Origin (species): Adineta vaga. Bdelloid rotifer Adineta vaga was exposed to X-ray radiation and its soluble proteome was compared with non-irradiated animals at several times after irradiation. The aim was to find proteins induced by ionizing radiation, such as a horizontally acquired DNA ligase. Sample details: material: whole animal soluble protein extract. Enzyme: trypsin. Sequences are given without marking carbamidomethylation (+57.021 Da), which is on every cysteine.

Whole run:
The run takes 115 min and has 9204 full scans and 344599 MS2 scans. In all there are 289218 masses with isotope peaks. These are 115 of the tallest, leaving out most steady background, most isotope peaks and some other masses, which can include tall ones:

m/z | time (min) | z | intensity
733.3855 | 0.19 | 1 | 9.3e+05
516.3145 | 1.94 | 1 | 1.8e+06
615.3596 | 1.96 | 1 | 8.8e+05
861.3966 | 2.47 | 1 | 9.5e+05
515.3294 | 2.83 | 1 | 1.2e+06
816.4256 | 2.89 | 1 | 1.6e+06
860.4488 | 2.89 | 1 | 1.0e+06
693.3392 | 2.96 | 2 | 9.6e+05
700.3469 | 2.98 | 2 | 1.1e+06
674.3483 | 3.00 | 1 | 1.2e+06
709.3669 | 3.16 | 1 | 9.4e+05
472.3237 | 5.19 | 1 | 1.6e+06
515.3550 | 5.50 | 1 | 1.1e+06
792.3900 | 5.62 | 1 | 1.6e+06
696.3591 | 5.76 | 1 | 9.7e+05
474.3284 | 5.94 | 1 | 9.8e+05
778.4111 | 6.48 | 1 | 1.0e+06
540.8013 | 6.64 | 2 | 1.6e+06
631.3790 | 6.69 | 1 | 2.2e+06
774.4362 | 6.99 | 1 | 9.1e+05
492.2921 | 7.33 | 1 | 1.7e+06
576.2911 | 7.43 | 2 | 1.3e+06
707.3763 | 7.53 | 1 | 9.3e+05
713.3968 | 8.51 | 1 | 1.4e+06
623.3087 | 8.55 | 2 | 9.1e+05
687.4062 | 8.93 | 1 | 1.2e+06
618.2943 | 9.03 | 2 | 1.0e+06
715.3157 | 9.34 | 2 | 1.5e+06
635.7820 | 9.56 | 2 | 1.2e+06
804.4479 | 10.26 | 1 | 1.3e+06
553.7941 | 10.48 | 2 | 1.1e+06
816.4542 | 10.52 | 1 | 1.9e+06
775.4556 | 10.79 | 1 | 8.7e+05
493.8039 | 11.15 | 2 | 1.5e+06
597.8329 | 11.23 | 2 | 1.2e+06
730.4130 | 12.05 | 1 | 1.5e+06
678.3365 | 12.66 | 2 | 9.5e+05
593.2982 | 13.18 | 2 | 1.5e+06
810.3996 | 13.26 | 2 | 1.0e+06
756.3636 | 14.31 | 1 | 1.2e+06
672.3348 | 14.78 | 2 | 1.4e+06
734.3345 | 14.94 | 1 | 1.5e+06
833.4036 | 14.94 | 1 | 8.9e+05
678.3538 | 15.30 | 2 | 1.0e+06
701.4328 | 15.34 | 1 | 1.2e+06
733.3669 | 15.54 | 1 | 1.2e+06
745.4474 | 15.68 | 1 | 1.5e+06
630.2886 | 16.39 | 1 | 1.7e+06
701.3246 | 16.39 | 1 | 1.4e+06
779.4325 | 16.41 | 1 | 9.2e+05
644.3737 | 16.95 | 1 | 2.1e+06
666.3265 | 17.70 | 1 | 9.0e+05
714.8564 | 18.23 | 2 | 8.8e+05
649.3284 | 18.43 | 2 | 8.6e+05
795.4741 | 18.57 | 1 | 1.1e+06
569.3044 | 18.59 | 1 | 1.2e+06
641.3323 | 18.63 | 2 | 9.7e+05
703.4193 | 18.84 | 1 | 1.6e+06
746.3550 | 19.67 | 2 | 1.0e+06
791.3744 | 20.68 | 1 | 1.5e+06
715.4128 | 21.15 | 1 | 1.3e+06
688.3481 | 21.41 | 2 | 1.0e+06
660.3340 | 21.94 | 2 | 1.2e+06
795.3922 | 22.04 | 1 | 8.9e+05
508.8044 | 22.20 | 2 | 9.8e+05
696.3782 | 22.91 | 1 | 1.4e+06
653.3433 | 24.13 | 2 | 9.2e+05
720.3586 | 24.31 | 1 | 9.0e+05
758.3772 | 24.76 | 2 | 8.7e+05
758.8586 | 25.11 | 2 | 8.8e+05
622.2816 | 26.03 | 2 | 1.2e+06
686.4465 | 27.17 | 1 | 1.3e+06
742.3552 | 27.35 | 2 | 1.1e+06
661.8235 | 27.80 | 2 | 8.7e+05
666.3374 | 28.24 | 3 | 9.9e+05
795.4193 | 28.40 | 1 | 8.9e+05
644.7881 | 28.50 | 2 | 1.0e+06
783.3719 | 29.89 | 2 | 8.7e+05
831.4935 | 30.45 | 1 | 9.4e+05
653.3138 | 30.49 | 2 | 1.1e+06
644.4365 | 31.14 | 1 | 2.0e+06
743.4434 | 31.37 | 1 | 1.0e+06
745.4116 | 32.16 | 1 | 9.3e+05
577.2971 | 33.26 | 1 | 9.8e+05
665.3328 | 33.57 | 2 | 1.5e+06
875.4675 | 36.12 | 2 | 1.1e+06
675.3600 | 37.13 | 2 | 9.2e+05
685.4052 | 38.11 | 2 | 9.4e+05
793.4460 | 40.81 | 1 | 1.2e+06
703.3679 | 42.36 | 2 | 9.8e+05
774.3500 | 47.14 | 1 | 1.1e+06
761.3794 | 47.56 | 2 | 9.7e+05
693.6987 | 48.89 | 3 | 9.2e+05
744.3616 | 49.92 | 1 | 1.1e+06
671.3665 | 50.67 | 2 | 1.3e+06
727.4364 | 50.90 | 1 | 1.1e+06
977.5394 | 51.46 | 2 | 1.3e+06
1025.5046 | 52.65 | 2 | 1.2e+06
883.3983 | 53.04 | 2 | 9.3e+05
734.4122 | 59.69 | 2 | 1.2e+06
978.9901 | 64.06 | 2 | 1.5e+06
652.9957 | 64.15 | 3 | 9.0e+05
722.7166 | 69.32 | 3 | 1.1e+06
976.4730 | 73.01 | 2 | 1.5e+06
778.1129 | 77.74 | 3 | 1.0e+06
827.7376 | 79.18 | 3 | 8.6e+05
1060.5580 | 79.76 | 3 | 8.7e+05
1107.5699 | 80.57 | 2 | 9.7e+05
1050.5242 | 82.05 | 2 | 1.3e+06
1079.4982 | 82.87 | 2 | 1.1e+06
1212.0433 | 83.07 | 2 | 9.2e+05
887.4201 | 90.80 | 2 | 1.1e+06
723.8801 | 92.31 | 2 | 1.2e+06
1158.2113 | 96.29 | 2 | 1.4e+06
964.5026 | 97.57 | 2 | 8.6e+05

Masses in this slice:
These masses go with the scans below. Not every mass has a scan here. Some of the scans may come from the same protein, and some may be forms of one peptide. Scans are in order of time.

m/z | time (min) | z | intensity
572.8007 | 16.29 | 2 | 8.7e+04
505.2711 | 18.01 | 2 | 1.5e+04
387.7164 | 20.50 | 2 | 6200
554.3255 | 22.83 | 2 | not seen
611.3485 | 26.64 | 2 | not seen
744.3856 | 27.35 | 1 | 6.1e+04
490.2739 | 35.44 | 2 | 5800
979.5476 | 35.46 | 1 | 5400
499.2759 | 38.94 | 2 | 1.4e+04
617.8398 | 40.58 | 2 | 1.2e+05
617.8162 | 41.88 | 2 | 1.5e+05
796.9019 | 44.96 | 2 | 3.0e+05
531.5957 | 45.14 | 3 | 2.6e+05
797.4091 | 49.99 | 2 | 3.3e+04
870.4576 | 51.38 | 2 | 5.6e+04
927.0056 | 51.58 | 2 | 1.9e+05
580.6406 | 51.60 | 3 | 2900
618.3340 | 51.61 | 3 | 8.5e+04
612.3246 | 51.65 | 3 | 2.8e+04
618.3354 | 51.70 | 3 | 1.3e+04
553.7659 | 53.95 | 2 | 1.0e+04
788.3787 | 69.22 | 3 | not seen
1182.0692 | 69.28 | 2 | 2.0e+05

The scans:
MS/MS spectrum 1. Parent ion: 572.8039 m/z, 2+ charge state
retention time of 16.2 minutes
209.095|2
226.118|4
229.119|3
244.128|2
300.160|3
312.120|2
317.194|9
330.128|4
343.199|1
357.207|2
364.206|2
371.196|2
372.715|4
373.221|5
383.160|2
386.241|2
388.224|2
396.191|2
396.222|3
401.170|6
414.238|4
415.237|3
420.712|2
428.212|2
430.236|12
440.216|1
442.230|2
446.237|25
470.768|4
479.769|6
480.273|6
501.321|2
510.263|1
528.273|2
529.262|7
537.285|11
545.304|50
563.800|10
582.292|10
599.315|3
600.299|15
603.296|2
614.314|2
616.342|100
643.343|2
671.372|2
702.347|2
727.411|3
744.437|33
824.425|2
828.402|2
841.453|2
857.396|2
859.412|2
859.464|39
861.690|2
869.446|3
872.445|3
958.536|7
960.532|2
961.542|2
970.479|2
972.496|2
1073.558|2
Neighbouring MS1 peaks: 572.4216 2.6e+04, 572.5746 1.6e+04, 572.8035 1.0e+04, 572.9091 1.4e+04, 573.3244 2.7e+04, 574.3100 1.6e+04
Putative peptide: ADVDKAVEAAR (0.99)
Assignments: 229.119 is internal VE | 244.128 is internal DK | 300.160 is y6-NH3²⁺ | 317.194 is y3 | 330.128 is internal DVD | 343.199 is internal VDK | 364.206 is y7-NH3²⁺ | 371.196 is internal AVEA | 383.160 is b4-H2O | 401.170 is b4 | 430.236 is y8²⁺ | 446.237 is y4 | 470.768 is y9-H2O²⁺ | 479.769 is y9²⁺ | 480.273 is y9²⁺+i | 528.273 is y5-NH3 | 529.262 is b5 | 537.285 is y10²⁺ | 545.304 is y5 | 563.800 is p-H2O²⁺ | 582.292 is b6-H2O | 599.315 is y6-NH3 | 600.299 is b6 | 616.342 is y6 | 727.411 is y7-NH3 | 744.437 is y7 | 828.402 is b8 | 841.453 is y8-H2O | 859.464 is y8 | 958.536 is y9 | 970.479 is b10 | 1073.558 is y10

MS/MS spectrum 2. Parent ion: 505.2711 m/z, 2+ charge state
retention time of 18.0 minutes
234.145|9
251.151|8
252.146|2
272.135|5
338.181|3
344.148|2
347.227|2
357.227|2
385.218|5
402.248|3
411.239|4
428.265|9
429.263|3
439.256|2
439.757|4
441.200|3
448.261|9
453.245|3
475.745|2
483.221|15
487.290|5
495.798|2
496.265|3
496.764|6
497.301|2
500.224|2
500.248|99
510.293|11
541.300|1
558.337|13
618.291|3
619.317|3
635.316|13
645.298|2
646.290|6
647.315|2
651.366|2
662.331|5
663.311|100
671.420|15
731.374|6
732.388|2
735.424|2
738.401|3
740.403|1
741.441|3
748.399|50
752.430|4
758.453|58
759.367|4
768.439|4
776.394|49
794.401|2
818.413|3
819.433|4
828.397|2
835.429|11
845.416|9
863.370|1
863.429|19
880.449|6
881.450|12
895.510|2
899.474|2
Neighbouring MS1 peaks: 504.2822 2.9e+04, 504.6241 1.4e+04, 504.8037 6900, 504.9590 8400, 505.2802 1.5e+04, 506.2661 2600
Putative peptide: RDIDYLSK (0.99)
Assignments: 234.145 is y2 | 272.135 is b2 | 344.148 is internal DID | 347.227 is y3 | 357.227 is a3 | 385.218 is b3 | 483.221 is b4-NH3 | 496.265 is p-H2O²⁺ | 496.764 is p-NH3²⁺ | 500.248 is b4 | 510.293 is y4 | 635.316 is a5 | 645.298 is b5-H2O | 646.290 is b5-NH3 | 663.311 is b5 | 738.401 is y6 | 748.399 is a6 | 759.367 is b6-NH3 | 776.394 is b6 | 835.429 is y7-H2O | 845.416 is b7-H2O | 863.429 is b7

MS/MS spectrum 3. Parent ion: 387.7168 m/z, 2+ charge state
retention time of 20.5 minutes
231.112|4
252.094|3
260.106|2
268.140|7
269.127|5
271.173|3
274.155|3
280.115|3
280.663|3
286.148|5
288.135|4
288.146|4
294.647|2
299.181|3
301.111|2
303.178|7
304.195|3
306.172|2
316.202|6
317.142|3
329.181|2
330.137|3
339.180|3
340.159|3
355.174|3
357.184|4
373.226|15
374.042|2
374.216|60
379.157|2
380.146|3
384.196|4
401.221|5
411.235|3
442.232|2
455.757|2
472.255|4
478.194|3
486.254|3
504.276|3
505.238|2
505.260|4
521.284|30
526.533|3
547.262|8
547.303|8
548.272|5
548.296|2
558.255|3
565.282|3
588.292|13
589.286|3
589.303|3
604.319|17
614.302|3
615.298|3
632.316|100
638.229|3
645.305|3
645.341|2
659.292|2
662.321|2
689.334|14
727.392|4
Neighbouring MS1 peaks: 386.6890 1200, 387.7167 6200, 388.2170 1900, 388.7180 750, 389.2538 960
Putative peptide: GLT[Dehydrated]FAQR (0.90)
Assignments: 286.148 is y2-NH3 | 303.178 is y2 | 357.184 is y3-NH3 | 373.226 is a4 | 374.216 is y3 | 401.221 is b4 | 472.255 is b5 | 521.284 is y4 | 604.319 is y5

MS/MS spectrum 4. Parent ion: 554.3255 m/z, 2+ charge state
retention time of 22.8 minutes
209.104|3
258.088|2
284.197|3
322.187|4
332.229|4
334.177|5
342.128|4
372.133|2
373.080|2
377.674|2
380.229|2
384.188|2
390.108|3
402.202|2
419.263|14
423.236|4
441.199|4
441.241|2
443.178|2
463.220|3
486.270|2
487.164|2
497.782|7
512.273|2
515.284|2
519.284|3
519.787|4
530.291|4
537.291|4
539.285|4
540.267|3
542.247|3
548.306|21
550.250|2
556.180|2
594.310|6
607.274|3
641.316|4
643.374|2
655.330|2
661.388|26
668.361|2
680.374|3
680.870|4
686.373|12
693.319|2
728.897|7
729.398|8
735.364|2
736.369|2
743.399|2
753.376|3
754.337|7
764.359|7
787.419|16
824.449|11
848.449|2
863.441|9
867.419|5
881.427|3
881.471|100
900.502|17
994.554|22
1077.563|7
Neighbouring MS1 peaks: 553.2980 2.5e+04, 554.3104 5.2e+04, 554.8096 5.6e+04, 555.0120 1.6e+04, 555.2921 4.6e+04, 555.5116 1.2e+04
Putative peptide: ILGYIESGKK (0.99)
Assignments: 284.197 is b3 | 332.229 is y3 | 334.177 is internal LGY | 419.263 is y4 | 441.241 is y8²⁺ | 463.220 is internal GYIE | 497.782 is y9²⁺ | 530.291 is y5-H2O | 548.306 is y5 | 643.374 is y6-H2O | 661.388 is y6 | 824.449 is y7 | 881.471 is y8 | 994.554 is y9
Probable second peptide in the scan: AHITPEDVVK (2+, m/z 554.81): 209.104 is b2 | 322.187 is b3 | 423.236 is b4 | 686.373 is y6 | 764.359 is b7 | 787.419 is y7 | 900.502 is y8

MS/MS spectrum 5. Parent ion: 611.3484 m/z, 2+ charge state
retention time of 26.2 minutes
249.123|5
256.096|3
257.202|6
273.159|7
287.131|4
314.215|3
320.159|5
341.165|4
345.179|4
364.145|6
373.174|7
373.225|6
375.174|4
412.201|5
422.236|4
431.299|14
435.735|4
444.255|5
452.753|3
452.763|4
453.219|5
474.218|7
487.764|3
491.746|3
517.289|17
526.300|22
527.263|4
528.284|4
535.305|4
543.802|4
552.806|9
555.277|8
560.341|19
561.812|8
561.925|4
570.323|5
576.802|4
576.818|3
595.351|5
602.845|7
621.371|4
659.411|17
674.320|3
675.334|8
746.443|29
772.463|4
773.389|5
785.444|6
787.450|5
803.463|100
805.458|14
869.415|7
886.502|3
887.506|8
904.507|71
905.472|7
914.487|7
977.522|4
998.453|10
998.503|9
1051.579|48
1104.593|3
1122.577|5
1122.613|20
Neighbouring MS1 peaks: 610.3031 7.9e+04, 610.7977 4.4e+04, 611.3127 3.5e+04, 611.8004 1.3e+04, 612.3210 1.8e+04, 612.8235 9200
Putative peptide: VAFTGSVEVGKK (0.99)
Assignments: 249.123 is internal FT | 320.159 is internal AFT | 345.179 is internal TGSV | 373.174 is internal GSVE | 431.299 is y4 | 452.763 is y9²⁺ | 517.289 is y10-H2O²⁺ | 526.300 is y10²⁺ | 552.806 is y11-H2O²⁺ | 560.341 is y5 | 561.812 is y11²⁺ | 659.411 is y6 | 746.443 is y7 | 773.389 is b8-H2O | 785.444 is y8-H2O | 803.463 is y8 | 886.502 is y9-H2O | 904.507 is y9 | 1051.579 is y10 | 1122.613 is y11

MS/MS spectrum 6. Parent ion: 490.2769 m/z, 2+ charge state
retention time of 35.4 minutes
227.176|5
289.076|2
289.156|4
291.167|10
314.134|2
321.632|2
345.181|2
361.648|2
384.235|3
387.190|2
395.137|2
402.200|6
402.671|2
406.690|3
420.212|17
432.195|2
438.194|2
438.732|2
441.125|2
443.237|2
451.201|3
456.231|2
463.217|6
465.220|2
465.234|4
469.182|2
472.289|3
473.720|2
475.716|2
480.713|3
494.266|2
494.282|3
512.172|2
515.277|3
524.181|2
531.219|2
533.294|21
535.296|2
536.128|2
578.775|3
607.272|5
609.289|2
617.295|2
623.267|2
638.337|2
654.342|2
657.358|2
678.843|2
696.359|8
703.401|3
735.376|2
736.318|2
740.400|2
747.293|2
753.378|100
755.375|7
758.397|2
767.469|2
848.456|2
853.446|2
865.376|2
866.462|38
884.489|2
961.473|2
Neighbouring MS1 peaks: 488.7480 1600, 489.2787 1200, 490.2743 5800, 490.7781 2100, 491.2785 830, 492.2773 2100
Compared with scan 4, this peptide measures about 128.10 Da lighter. Moved by the same mass: scan 4's y4 to 291.167 (y3 here), y5 to 420.212 (y4 here), y6 to 533.294 (y5 here), y7 to 696.359 (y6 here), y8 to 753.378 (y7 here).
Putative peptide: ILGYIESGK (0.98)
Assignments: 227.176 is b2 | 291.167 is y3 | 387.190 is internal IESG | 402.200 is y4-H2O | 420.212 is y4 | 463.217 is internal GYIE | 533.294 is y5 | 696.359 is y6 | 753.378 is y7 | 848.456 is y8-H2O | 866.462 is y8

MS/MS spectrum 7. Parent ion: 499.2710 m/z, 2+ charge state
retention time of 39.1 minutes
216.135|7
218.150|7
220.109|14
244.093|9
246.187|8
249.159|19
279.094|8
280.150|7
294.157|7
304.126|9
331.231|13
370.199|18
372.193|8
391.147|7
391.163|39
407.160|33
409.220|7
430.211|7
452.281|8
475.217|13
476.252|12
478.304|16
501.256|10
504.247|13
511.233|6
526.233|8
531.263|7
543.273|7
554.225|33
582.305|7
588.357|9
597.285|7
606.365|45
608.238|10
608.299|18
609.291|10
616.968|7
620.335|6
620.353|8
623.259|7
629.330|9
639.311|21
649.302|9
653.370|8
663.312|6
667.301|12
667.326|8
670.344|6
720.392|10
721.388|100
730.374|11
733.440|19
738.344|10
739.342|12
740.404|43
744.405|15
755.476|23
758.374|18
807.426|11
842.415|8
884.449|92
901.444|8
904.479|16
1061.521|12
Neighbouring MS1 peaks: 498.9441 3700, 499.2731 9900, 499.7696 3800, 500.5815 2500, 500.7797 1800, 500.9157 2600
Putative peptide: IYDQFIAK (0.99)
Assignments: 218.150 is y2 | 249.159 is a2 | 331.231 is y3 | 391.163 is internal DQF | 478.304 is y4 | 504.247 is internal DQFI | 554.225 is internal YDQF | 606.365 is y5 | 639.311 is a5 | 649.302 is b5-H2O | 667.301 is b5 | 721.388 is y6 | 884.449 is y7

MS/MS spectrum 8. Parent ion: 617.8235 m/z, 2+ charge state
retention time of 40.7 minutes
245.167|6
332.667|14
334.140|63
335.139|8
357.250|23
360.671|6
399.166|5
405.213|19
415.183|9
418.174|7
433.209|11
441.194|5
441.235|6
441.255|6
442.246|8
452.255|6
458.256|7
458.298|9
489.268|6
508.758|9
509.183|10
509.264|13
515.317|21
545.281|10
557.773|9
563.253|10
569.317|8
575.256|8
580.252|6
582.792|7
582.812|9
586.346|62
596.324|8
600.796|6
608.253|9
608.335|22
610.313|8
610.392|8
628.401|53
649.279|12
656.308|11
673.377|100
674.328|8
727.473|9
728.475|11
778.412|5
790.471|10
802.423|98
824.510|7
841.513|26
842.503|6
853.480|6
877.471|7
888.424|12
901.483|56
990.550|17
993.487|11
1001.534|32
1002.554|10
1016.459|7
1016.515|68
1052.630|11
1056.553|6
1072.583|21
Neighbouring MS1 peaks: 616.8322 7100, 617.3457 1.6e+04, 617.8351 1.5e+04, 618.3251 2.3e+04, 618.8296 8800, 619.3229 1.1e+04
Putative peptide: AFDVESPWRK (0.65)
Assignments: 334.140 is b3 | 405.213 is a4 | 433.209 is b4 | 442.246 is y7-H2O²⁺ | 508.758 is y8²⁺ | 569.317 is y4-NH3 | 586.346 is y4 | 649.279 is b6 | 673.377 is y5 | 802.423 is y6 | 901.483 is y7 | 1016.515 is y8
Probable second peptide in the scan: YACNVLGTPIK (2+, m/z 618.33): 357.250 is y3 | 458.298 is y4 | 509.183 is b4 | 515.317 is y5 | 608.253 is b5 | 628.401 is y6 | 727.473 is y7 | 841.513 is y8 | 1072.583 is y10

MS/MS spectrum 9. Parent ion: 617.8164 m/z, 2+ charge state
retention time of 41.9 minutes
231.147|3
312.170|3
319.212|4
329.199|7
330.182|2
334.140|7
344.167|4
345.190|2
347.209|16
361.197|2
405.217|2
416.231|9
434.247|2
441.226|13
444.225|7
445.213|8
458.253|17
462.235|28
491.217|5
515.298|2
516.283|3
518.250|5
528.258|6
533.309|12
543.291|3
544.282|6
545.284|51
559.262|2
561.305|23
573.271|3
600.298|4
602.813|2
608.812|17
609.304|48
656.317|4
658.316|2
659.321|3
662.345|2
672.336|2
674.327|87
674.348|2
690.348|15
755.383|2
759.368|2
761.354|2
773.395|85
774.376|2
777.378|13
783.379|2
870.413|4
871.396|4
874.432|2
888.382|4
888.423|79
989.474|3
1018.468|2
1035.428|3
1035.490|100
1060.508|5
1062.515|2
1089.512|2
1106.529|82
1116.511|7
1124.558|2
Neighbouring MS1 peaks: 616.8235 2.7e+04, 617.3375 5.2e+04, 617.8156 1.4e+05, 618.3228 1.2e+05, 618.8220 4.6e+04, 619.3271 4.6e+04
Putative peptide: KAFDVESPWR (0.99)
Assignments: 319.212 is a3 | 329.199 is b3-H2O | 330.182 is b3-NH3 | 334.140 is internal AFD | 347.209 is b3 | 361.197 is y2 | 441.226 is y3-NH3 | 444.225 is b4-H2O | 445.213 is b4-NH3 | 458.253 is y3 | 462.235 is b4 | 491.217 is internal FDVE | 518.250 is y8²⁺ | 528.258 is y4-NH3 | 533.309 is a5 | 543.291 is b5-H2O | 544.282 is b5-NH3 | 545.284 is y4 | 561.305 is b5 | 608.812 is p-H2O²⁺ | 609.304 is p-NH3²⁺ | 656.317 is y5-H2O | 672.336 is b6-H2O | 674.327 is y5 | 690.348 is b6 | 755.383 is y6-H2O | 759.368 is b7-H2O | 773.395 is y6 | 777.378 is b7 | 870.413 is y7-H2O | 871.396 is y7-NH3 | 874.432 is b8 | 888.423 is y7 | 1018.468 is y8-NH3 | 1035.490 is y8 | 1060.508 is b9 | 1106.529 is y9

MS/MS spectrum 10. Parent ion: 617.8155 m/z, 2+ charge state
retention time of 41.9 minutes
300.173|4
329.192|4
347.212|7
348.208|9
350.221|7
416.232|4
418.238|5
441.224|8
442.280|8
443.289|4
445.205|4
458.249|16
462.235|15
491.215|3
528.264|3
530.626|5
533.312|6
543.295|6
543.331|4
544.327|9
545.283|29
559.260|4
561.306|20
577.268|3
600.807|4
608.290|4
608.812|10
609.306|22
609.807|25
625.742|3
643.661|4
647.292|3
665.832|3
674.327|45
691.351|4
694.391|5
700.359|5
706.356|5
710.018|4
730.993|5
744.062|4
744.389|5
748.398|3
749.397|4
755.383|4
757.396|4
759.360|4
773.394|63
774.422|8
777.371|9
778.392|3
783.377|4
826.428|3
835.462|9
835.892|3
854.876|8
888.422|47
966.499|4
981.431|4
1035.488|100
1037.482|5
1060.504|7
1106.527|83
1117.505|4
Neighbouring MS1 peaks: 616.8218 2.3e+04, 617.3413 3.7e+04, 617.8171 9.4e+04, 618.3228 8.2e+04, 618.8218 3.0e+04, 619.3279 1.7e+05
Same precursor as scan 9 and at about the same time. Recurring here: that scan's b9, y3, y4, y5, y6, y7, y8 and y9.
Putative peptide: KAFDVESPWR (0.99)
Assignments: 347.212 is b3 | 441.224 is y3-NH3 | 445.205 is b4-NH3 | 458.249 is y3 | 462.235 is b4 | 491.215 is internal FDVE | 533.312 is a5 | 543.295 is b5-H2O | 545.283 is y4 | 561.306 is b5 | 608.812 is p-H2O²⁺ | 609.306 is p-NH3²⁺ | 609.807 is p-NH3²⁺+i | 674.327 is y5 | 755.383 is y6-H2O | 759.360 is b7-H2O | 773.394 is y6 | 777.371 is b7 | 888.422 is y7 | 1035.488 is y8 | 1060.504 is b9 | 1106.527 is y9

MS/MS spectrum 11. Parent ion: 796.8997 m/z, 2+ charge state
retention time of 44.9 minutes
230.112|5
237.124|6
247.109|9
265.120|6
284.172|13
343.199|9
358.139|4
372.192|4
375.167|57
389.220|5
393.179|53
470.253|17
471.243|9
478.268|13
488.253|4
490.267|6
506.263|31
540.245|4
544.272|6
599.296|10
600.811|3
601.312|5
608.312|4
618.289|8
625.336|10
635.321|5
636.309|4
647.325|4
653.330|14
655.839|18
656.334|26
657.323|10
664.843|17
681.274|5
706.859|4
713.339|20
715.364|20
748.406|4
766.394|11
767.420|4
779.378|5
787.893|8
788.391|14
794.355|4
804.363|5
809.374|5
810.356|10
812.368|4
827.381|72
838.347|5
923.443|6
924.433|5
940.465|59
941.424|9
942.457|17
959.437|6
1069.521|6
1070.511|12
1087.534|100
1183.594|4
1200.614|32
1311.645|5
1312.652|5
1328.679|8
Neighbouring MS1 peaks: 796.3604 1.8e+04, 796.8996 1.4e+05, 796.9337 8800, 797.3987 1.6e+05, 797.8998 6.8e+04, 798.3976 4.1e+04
Putative peptide: YTQIFINNEWHK (0.50); else YTQLFINNEWHK (0.50)
The I/L forms fit the peaks equally well.
Assignments under the best match: 230.112 is internal TQ | 237.124 is a2 | 247.109 is b2-H2O | 265.120 is b2 | 284.172 is y2 | 343.199 is internal TQI | 358.139 is internal NNE | 375.167 is b3-H2O | 389.220 is internal QIF | 393.179 is b3 | 470.253 is y3 | 478.268 is a4 | 488.253 is b4-H2O | 490.267 is internal TQIF | 506.263 is b4 | 544.272 is y8²⁺ | 599.296 is y4 | 600.811 is y9²⁺ | 601.312 is y9²⁺+i | 625.336 is a5 | 635.321 is b5-H2O | 636.309 is b5-NH3 | 653.330 is b5 | 655.839 is y10-H2O²⁺ | 656.334 is y10-NH3²⁺ | 664.843 is y10²⁺ | 706.859 is y11-NH3²⁺ | 713.339 is y5 | 715.364 is y11²⁺ | 748.406 is b6-H2O | 787.893 is p-H2O²⁺ | 788.391 is p-NH3²⁺ | 809.374 is y6-H2O | 810.356 is y6-NH3 | 827.381 is y6 | 923.443 is y7-NH3 | 940.465 is y7 | 1069.521 is y8-H2O | 1070.511 is y8-NH3 | 1087.534 is y8 | 1183.594 is y9-NH3 | 1200.614 is y9 | 1311.645 is y10-NH3 | 1312.652 is y10-NH3+i | 1328.679 is y10

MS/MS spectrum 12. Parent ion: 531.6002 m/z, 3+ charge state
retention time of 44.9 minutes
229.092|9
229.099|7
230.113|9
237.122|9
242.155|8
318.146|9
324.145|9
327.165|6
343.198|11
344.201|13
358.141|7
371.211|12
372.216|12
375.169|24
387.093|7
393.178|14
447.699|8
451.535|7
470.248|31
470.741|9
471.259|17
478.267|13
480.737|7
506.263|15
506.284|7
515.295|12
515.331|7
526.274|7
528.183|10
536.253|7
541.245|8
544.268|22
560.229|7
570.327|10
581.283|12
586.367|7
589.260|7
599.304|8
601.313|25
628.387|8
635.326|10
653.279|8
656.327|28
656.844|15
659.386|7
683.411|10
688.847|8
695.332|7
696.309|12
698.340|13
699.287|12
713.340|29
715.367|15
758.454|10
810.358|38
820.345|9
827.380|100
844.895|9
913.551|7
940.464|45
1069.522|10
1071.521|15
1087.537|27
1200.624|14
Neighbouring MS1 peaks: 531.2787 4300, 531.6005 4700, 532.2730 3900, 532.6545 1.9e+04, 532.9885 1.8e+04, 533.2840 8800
Putative peptide: YTQIFINNEWHK (0.50); else YTQLFINNEWHK (0.50)
The I/L forms fit the peaks equally well.
Assignments under the best match: 229.092 is internal NN | 230.113 is internal TQ | 237.122 is a2 | 324.145 is internal WH | 343.198 is internal TQI | 375.169 is b3-H2O | 393.178 is b3 | 470.248 is y3 | 470.741 is y7²⁺ | 478.267 is a4 | 506.263 is b4 | 544.268 is y8²⁺ | 581.283 is y4-H2O | 599.304 is y4 | 635.326 is b5-H2O | 656.327 is y10-NH3²⁺ | 695.332 is y5-H2O | 696.309 is y5-NH3 | 713.340 is y5 | 715.367 is y11²⁺ | 810.358 is y6-NH3 | 827.380 is y6 | 940.464 is y7 | 1069.522 is y8-H2O | 1087.537 is y8 | 1200.624 is y9

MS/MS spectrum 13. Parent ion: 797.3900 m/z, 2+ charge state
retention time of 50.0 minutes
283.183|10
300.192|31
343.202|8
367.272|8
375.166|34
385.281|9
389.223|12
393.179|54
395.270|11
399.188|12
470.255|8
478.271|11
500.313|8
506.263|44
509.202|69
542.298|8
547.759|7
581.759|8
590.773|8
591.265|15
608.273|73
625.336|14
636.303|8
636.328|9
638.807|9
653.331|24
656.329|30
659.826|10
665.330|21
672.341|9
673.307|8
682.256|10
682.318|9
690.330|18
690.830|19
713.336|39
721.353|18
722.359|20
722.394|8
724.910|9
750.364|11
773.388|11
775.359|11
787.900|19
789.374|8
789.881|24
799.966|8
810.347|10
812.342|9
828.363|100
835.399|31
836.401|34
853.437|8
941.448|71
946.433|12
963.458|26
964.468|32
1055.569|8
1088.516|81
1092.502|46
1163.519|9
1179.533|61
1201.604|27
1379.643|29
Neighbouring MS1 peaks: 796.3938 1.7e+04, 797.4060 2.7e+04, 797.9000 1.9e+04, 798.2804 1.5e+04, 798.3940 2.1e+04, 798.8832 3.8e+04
Putative peptide: YTQIFIN[Deamidated]NEWHK (0.50); else YTQLFIN[Deamidated]NEWHK (0.50)
The I/L forms fit the peaks equally well.
Assignments under the best match: 375.166 is b3-H2O | 393.179 is b3 | 470.255 is y3 | 478.271 is a4 | 506.263 is b4 | 625.336 is a5 | 636.303 is b5-NH3 | 653.331 is b5 | 656.329 is y10-H2O²⁺ | 665.330 is y10²⁺ | 713.336 is y5 | 810.347 is y6-H2O | 828.363 is y6 | 941.448 is y7 | 1088.516 is y8 | 1201.604 is y9

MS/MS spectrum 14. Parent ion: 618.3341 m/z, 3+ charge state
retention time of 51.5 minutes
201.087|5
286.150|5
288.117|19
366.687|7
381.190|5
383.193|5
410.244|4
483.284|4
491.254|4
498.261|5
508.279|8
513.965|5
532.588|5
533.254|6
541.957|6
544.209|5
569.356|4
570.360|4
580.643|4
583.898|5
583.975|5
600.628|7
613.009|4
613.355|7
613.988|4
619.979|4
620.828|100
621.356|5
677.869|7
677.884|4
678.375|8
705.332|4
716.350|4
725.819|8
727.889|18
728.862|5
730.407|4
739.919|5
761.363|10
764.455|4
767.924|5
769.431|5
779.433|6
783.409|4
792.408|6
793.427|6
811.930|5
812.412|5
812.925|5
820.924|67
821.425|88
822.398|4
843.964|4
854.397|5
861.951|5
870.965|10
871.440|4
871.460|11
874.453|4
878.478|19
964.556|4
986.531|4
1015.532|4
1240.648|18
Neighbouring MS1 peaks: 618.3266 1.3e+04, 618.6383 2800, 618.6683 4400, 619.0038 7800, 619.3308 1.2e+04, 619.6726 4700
Putative peptide: IVGETIPGAHDQVIFTR (0.90)
Assignments: 288.117 is internal GET | 508.279 is y8²⁺ | 580.643 is y16³⁺ | 613.355 is b6 | 620.828 is y11²⁺ | 727.889 is y13²⁺ | 783.409 is y14-H2O²⁺ | 792.408 is y14²⁺ | 811.930 is y15-H2O²⁺ | 812.412 is y15-NH3²⁺ | 820.924 is y15²⁺ | 821.425 is y15²⁺+i | 861.951 is y16-NH3²⁺ | 878.478 is y7 | 1015.532 is y8 | 1240.648 is y11

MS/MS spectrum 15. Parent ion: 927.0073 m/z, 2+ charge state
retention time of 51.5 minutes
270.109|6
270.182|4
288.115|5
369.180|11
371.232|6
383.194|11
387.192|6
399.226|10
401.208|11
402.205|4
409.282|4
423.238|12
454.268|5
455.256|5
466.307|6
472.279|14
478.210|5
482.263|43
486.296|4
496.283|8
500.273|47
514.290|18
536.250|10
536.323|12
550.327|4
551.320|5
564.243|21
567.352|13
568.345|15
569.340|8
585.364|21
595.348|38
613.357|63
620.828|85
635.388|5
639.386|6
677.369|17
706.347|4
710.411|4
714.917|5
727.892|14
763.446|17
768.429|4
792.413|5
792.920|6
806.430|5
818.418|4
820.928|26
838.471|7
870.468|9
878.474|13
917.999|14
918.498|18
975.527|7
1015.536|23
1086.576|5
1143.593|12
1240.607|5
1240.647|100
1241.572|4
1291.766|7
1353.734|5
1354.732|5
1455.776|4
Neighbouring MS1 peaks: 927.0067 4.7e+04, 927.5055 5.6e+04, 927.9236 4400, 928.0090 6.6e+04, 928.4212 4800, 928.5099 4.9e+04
Same neutral mass as scan 14, at another charge and at about the same time. The peaks in common include scan 14's b6, y7, y8, y11, y11²⁺, y13²⁺, y14²⁺ and y15²⁺.
Putative peptide: IVGETIPGAHDQVIFTR (0.99)
Assignments: 270.182 is b3 | 371.232 is a4 | 399.226 is b4 | 401.208 is internal GETI | 423.238 is y3 | 472.279 is a5 | 478.210 is internal PGAHD | 482.263 is b5-H2O | 500.273 is b5 | 536.323 is y4 | 585.364 is a6 | 595.348 is b6-H2O | 613.357 is b6 | 620.828 is y11²⁺ | 635.388 is y5 | 677.369 is y12²⁺ | 710.411 is b7 | 727.892 is y13²⁺ | 763.446 is y6 | 792.413 is y14²⁺ | 792.920 is y14²⁺+i | 820.928 is y15²⁺ | 838.471 is b9 | 870.468 is y16²⁺ | 878.474 is y7 | 917.999 is p-H2O²⁺ | 918.498 is p-NH3²⁺ | 975.527 is b10 | 1015.536 is y8 | 1086.576 is y9 | 1143.593 is y10 | 1240.647 is y11 | 1353.734 is y12 | 1354.732 is y12+i

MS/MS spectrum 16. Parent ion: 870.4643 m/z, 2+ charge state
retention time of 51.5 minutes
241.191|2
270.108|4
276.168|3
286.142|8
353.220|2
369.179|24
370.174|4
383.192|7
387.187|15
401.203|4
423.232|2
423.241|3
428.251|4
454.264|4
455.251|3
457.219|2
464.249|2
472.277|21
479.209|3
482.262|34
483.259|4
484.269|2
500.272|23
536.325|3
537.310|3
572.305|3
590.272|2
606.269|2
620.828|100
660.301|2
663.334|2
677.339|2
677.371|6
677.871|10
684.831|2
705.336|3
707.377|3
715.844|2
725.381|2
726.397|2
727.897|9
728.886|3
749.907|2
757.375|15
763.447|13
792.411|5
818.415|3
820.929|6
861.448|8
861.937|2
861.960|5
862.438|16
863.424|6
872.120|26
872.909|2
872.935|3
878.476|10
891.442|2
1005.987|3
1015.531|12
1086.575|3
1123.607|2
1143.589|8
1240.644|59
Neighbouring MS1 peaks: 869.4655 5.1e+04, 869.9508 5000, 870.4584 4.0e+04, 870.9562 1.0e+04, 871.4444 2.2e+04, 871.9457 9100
Relative to scan 14, this peptide measures about 113.07 Da lighter. Recurring here: that scan's y7, y8, y11, y11²⁺, y13²⁺, y14²⁺ and y15²⁺.
Putative peptide: VGETIPGAHDQVIFTR (0.99)
Assignments: 276.168 is y2 | 286.142 is b3 | 369.179 is b4-H2O | 387.187 is b4 | 401.203 is internal GETI | 423.232 is y3 | 472.277 is a5 | 482.262 is b5-H2O | 500.272 is b5 | 536.325 is y4 | 572.305 is y10²⁺ | 606.269 is internal PGAHDQ | 620.828 is y11²⁺ | 677.371 is y12²⁺ | 707.377 is b8-H2O | 725.381 is b8 | 727.897 is y13²⁺ | 763.447 is y6 | 792.411 is y14²⁺ | 820.929 is y15²⁺ | 861.448 is p-H2O²⁺ | 861.937 is p-NH3²⁺ | 862.438 is b9 | 878.476 is y7 | 1015.531 is y8 | 1086.575 is y9 | 1143.589 is y10 | 1240.644 is y11

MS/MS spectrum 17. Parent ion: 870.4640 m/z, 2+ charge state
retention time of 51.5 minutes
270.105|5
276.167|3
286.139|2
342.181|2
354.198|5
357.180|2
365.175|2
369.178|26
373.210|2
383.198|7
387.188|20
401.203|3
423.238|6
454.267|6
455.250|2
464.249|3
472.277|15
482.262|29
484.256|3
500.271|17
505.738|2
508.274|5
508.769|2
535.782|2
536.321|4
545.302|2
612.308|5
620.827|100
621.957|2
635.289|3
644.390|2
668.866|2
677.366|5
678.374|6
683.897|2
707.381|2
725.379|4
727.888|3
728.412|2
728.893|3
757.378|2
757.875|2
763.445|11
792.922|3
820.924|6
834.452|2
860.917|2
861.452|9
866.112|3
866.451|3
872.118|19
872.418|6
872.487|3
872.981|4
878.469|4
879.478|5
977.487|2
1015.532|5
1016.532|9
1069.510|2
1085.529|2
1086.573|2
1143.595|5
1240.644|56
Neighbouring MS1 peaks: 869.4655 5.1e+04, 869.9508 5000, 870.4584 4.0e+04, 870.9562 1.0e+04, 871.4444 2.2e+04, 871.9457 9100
The same precursor as scan 16 and at about the same time. Recurring here: that scan's y8, y9, y10, y11, y11²⁺, y12²⁺, y13²⁺ and y15²⁺.
Putative peptide: VGETIPGAHDQVIFTR (0.99)
Assignments: 276.167 is y2 | 286.139 is b3 | 369.178 is b4-H2O | 387.188 is b4 | 401.203 is internal GETI | 423.238 is y3 | 472.277 is a5 | 482.262 is b5-H2O | 500.271 is b5 | 508.274 is y8²⁺ | 536.321 is y4 | 612.308 is y11-NH3²⁺ | 620.827 is y11²⁺ | 677.366 is y12²⁺ | 707.381 is b8-H2O | 725.379 is b8 | 727.888 is y13²⁺ | 763.445 is y6 | 820.924 is y15²⁺ | 861.452 is p-H2O²⁺ | 878.469 is y7 | 1015.532 is y8 | 1086.573 is y9 | 1143.595 is y10 | 1240.644 is y11

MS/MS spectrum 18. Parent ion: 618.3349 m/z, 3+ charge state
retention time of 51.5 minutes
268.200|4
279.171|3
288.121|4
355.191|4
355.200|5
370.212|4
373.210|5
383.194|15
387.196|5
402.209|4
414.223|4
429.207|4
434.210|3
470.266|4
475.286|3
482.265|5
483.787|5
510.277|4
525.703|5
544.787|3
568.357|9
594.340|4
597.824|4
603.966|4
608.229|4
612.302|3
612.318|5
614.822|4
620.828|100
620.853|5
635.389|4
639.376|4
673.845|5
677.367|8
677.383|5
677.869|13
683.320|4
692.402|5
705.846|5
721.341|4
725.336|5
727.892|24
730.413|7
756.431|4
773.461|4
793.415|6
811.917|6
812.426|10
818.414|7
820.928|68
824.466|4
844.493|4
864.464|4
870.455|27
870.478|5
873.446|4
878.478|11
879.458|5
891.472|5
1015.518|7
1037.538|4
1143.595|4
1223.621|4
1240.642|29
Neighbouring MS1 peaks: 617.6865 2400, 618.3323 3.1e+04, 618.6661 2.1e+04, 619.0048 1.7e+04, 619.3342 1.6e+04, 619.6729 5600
The same precursor as scan 14 and at about the same time. Shared peaks include that scan's y7, y8, y11, y11²⁺, y13²⁺ and y15²⁺.
Putative peptide: IVGETIPGAHDQVIFTR (0.99)
Assignments: 288.121 is internal GET | 482.265 is b5-H2O | 612.318 is y11-NH3²⁺ | 620.828 is y11²⁺ | 635.389 is y5 | 677.367 is y12²⁺ | 677.869 is y12²⁺+i | 692.402 is b7-H2O | 727.892 is y13²⁺ | 811.917 is y15-H2O²⁺ | 812.426 is y15-H2O²⁺+i | 820.928 is y15²⁺ | 870.455 is y16²⁺ | 878.478 is y7 | 1015.518 is y8 | 1143.595 is y10 | 1223.621 is y11-NH3 | 1240.642 is y11

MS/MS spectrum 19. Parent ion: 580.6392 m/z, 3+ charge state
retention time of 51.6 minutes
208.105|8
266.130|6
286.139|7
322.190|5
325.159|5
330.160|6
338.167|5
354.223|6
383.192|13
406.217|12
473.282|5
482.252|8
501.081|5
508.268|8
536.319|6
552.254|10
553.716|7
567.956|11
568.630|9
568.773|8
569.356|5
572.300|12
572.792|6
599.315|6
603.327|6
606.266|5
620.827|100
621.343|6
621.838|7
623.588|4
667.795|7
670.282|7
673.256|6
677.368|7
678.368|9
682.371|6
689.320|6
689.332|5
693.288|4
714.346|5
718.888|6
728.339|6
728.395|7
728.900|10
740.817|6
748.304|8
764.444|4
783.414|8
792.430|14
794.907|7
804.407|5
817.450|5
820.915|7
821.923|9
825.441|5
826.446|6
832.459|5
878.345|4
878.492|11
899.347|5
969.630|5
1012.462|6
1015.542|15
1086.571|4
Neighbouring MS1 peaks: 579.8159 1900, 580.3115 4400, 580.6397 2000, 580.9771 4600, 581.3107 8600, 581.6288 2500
The same neutral mass as scan 17, at another charge and at about the same time. Recurring here: that scan's b3, y4, y8, y8²⁺, y9, y11²⁺, y12²⁺ and y15²⁺.
Putative peptide: VGETIPGAHDQVIFTR (0.99)
Assignments: 286.139 is b3 | 508.268 is y8²⁺ | 536.319 is y4 | 572.300 is y10²⁺ | 606.266 is internal PGAHDQ | 620.827 is y11²⁺ | 677.368 is y12²⁺ | 718.888 is y13-H2O²⁺ | 820.915 is y15²⁺ | 1015.542 is y8 | 1086.571 is y9

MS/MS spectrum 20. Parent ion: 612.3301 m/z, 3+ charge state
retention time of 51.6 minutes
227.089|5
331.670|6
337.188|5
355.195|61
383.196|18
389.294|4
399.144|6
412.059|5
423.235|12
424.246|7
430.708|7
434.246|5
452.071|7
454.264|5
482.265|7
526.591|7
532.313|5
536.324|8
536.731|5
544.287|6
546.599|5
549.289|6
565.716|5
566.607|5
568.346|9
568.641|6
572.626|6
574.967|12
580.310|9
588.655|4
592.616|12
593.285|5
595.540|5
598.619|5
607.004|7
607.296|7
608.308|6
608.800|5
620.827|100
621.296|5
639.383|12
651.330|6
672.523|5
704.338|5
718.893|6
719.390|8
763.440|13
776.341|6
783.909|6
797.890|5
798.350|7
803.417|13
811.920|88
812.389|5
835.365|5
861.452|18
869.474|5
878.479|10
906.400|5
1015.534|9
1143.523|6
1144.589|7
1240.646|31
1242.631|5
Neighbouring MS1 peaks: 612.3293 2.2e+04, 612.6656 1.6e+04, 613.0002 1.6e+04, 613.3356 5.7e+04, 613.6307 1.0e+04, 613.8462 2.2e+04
Compared with scan 14, the neutral mass is about 18.01 Da lighter. The peaks in common include scan 14's y7, y8, y11 and y11²⁺. Shifted by that mass, divided by the ion's charge: that scan's y13²⁺ to 718.893, y15²⁺ to 811.920.
Putative peptide: IVGET[Dehydrated]IPGAHDQVIFTR (0.80); else IVGE[Dehydrated]TIPGAHDQVIFTR (0.05)
Same sequence; the site is what is uncertain.
Assignments under the best match: 383.196 is internal GET[Dehydrated]I | 423.235 is y3 | 454.264 is a5 | 482.265 is b5 | 536.324 is y4 | 620.827 is y11²⁺ | 718.893 is y13²⁺ | 719.390 is y13²⁺+i | 763.440 is y6 | 803.417 is y15-NH3²⁺ | 811.920 is y15²⁺ | 861.452 is y16²⁺ | 878.479 is y7 | 1015.534 is y8 | 1240.646 is y11

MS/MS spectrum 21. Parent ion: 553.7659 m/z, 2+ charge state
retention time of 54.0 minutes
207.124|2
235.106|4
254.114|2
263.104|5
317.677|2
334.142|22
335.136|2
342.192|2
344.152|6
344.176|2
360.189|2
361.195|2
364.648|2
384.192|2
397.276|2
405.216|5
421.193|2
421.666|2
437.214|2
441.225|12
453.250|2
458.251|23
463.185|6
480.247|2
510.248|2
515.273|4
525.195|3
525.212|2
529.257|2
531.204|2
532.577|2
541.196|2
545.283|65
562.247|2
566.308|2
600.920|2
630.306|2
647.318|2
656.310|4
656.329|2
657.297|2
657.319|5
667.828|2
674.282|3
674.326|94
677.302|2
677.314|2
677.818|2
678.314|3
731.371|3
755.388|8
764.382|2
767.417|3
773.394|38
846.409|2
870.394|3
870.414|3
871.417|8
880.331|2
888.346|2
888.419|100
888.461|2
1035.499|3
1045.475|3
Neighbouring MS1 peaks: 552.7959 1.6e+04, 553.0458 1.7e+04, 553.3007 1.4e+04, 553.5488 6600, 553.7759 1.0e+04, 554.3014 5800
Compared with scan 10, the neutral mass is about 128.10 Da lighter. Shared peaks include that scan's y3, y4, y5, y6, y7 and y8. Moved by the same mass: scan 10's b4 to 334.142 (b3 here).
Putative peptide: AFDVESPWR (0.99)
Assignments: 235.106 is internal FD-CO | 263.104 is internal FD | 334.142 is b3 | 344.176 is y2-NH3 | 361.195 is y2 | 441.225 is y3-NH3 | 458.251 is y3 | 545.283 is y4 | 562.247 is b5 | 656.310 is y5-H2O | 657.297 is y5-NH3 | 674.326 is y5 | 755.388 is y6-H2O | 773.394 is y6 | 870.414 is y7-H2O | 888.419 is y7 | 1035.499 is y8

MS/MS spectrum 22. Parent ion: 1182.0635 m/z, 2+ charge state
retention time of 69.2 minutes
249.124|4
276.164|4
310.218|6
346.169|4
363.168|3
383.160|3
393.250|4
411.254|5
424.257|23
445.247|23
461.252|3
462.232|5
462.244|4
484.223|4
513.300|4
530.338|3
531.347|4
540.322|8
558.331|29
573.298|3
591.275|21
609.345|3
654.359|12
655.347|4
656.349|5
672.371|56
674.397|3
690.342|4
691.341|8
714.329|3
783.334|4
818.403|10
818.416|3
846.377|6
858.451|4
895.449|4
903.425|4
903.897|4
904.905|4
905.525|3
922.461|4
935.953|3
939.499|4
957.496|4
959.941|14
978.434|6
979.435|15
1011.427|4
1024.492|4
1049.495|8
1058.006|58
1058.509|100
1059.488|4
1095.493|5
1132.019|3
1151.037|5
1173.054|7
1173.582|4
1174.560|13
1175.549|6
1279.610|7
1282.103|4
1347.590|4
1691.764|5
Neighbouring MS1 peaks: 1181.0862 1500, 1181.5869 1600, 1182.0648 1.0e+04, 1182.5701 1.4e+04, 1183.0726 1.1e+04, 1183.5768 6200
Putative peptide: TFPVINPSTGEEICQVEEGTR (0.99)
Assignments: 249.124 is b2 | 276.164 is y2 | 424.257 is internal PVIN | 445.247 is b4 | 462.232 is y4 | 530.338 is a5 | 540.322 is b5-H2O | 558.331 is b5 | 591.275 is y5 | 654.359 is b6-H2O | 655.347 is b6-NH3 | 672.371 is b6 | 690.342 is y6 | 818.403 is y7 | 846.377 is y15²⁺ | 939.499 is b9-H2O | 957.496 is b9 | 959.941 is y17²⁺ | 978.434 is y8 | 1049.495 is y19-NH3²⁺ | 1058.006 is y19²⁺ | 1058.509 is y19²⁺+i | 1173.054 is p-H2O²⁺ | 1691.764 is y15

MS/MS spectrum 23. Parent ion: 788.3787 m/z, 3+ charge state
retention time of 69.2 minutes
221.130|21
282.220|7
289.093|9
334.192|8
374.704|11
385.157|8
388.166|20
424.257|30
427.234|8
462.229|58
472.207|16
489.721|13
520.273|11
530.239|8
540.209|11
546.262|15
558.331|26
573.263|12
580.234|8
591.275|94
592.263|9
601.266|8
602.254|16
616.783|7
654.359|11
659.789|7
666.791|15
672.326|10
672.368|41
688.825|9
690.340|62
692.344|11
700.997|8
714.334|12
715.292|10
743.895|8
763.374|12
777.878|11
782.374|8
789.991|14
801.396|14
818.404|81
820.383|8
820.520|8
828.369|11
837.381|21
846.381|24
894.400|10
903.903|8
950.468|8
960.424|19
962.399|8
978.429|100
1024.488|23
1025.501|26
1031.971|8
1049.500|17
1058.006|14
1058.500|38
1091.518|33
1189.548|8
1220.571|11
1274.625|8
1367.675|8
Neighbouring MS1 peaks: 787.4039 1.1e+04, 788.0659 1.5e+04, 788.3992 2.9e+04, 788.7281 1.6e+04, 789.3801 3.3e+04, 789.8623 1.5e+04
Same neutral mass as scan 22, at another charge and at about the same time. Shared peaks include scan 22's b6, y4, y5, y6, y7, y8, y15²⁺ and y19²⁺.
Putative peptide: TFPVINPSTGEEICQVEEGTR (0.99)
Assignments: 221.130 is a2 | 388.166 is internal CQV | 424.257 is internal PVIN | 427.234 is b4-H2O | 462.229 is y4 | 472.207 is internal PSTGE | 489.721 is y8²⁺ | 546.262 is y9²⁺ | 558.331 is b5 | 573.263 is y5-H2O | 591.275 is y5 | 654.359 is b6-H2O | 666.791 is y11-NH3²⁺ | 672.326 is y6-H2O | 672.368 is b6 | 690.340 is y6 | 782.374 is p-H2O³⁺ | 818.404 is y7 | 837.381 is y15-H2O²⁺ | 846.381 is y15²⁺ | 894.400 is y16-H2O²⁺ | 960.424 is y8-H2O | 978.429 is y8 | 1049.500 is y19-NH3²⁺ | 1058.006 is y19²⁺ | 1091.518 is y9 | 1220.571 is y10 | 1367.675 is b13-H2O

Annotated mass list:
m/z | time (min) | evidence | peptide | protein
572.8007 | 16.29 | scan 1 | ADVDKAVEAAR | Aldehyde dehydrogenase domain-containing protein (A0A813QAK7)
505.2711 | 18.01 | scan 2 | RDIDYLSK | Aldehyde dehydrogenase domain-containing protein (A0A813QAK7)
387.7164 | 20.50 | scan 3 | GLT[Dehydrated]FAQR | a variant or close relative of Aldehyde dehydrogenase domain-containing protein (A0A813QAK7)
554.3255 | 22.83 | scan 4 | ILGYIESGKK | a variant or close relative of Aldehyde dehydrogenase domain-containing protein (A0A813QAK7)
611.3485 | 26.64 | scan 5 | VAFTGSVEVGKK | a variant or close relative of Aldehyde dehydrogenase domain-containing protein (A0A813QAK7)
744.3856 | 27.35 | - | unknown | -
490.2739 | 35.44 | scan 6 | ILGYIESGK | a variant or close relative of Aldehyde dehydrogenase domain-containing protein (A0A813QAK7)
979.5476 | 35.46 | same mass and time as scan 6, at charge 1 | ILGYIESGK | a variant or close relative of Aldehyde dehydrogenase domain-containing protein (A0A813QAK7)
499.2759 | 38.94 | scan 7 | IYDQFIAK | a variant or close relative of Aldehyde dehydrogenase domain-containing protein (A0A813QAK7)
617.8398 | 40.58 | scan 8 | AFDVESPWRK (uncertain) | Aldehyde dehydrogenase domain-containing protein (A0A813QAK7), if the peptide is right
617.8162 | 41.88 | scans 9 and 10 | KAFDVESPWR | Aldehyde dehydrogenase domain-containing protein (A0A813QAK7)
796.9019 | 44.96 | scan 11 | YTQIFINNEWHK (I or L uncertain) | a variant or close relative of Aldehyde dehydrogenase domain-containing protein (A0A813QAK7)
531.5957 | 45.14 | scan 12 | YTQIFINNEWHK (I or L uncertain) | a variant or close relative of Aldehyde dehydrogenase domain-containing protein (A0A813QAK7)
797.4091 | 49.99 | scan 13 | YTQIFIN[Deamidated]NEWHK (I or L uncertain) | a variant or close relative of Aldehyde dehydrogenase domain-containing protein (A0A813QAK7)
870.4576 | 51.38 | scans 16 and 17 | VGETIPGAHDQVIFTR | Aldehyde dehydrogenase domain-containing protein (A0A813QAK7)
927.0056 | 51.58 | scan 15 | IVGETIPGAHDQVIFTR | Aldehyde dehydrogenase domain-containing protein (A0A813QAK7)
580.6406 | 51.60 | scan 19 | VGETIPGAHDQVIFTR | Aldehyde dehydrogenase domain-containing protein (A0A813QAK7)
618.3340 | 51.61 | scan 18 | IVGETIPGAHDQVIFTR | Aldehyde dehydrogenase domain-containing protein (A0A813QAK7)
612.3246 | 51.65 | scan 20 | IVGET[Dehydrated]IPGAHDQVIFTR (site uncertain) | Aldehyde dehydrogenase domain-containing protein (A0A813QAK7)
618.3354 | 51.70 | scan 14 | IVGETIPGAHDQVIFTR | Aldehyde dehydrogenase domain-containing protein (A0A813QAK7)
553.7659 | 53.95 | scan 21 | AFDVESPWR | Aldehyde dehydrogenase domain-containing protein (A0A813QAK7)
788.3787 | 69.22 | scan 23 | TFPVINPSTGEEICQVEEGTR | a variant or close relative of Aldehyde dehydrogenase domain-containing protein (A0A813QAK7)
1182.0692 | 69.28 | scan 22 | TFPVINPSTGEEICQVEEGTR | a variant or close relative of Aldehyde dehydrogenase domain-containing protein (A0A813QAK7)

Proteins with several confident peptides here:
- Scans 1, 2, 3, 4, 5, 6, 7, 9, 10, 11, 12, 13, 14, 15, 16, 17, 18, 19, 20, 21, 22 and 23: 13 peptides of Aldehyde dehydrogenase domain-containing protein (EDS130_LOCUS2973, A0A813QAK7, Adineta ricciae) or of its close relatives. Scan 8 may belong here too.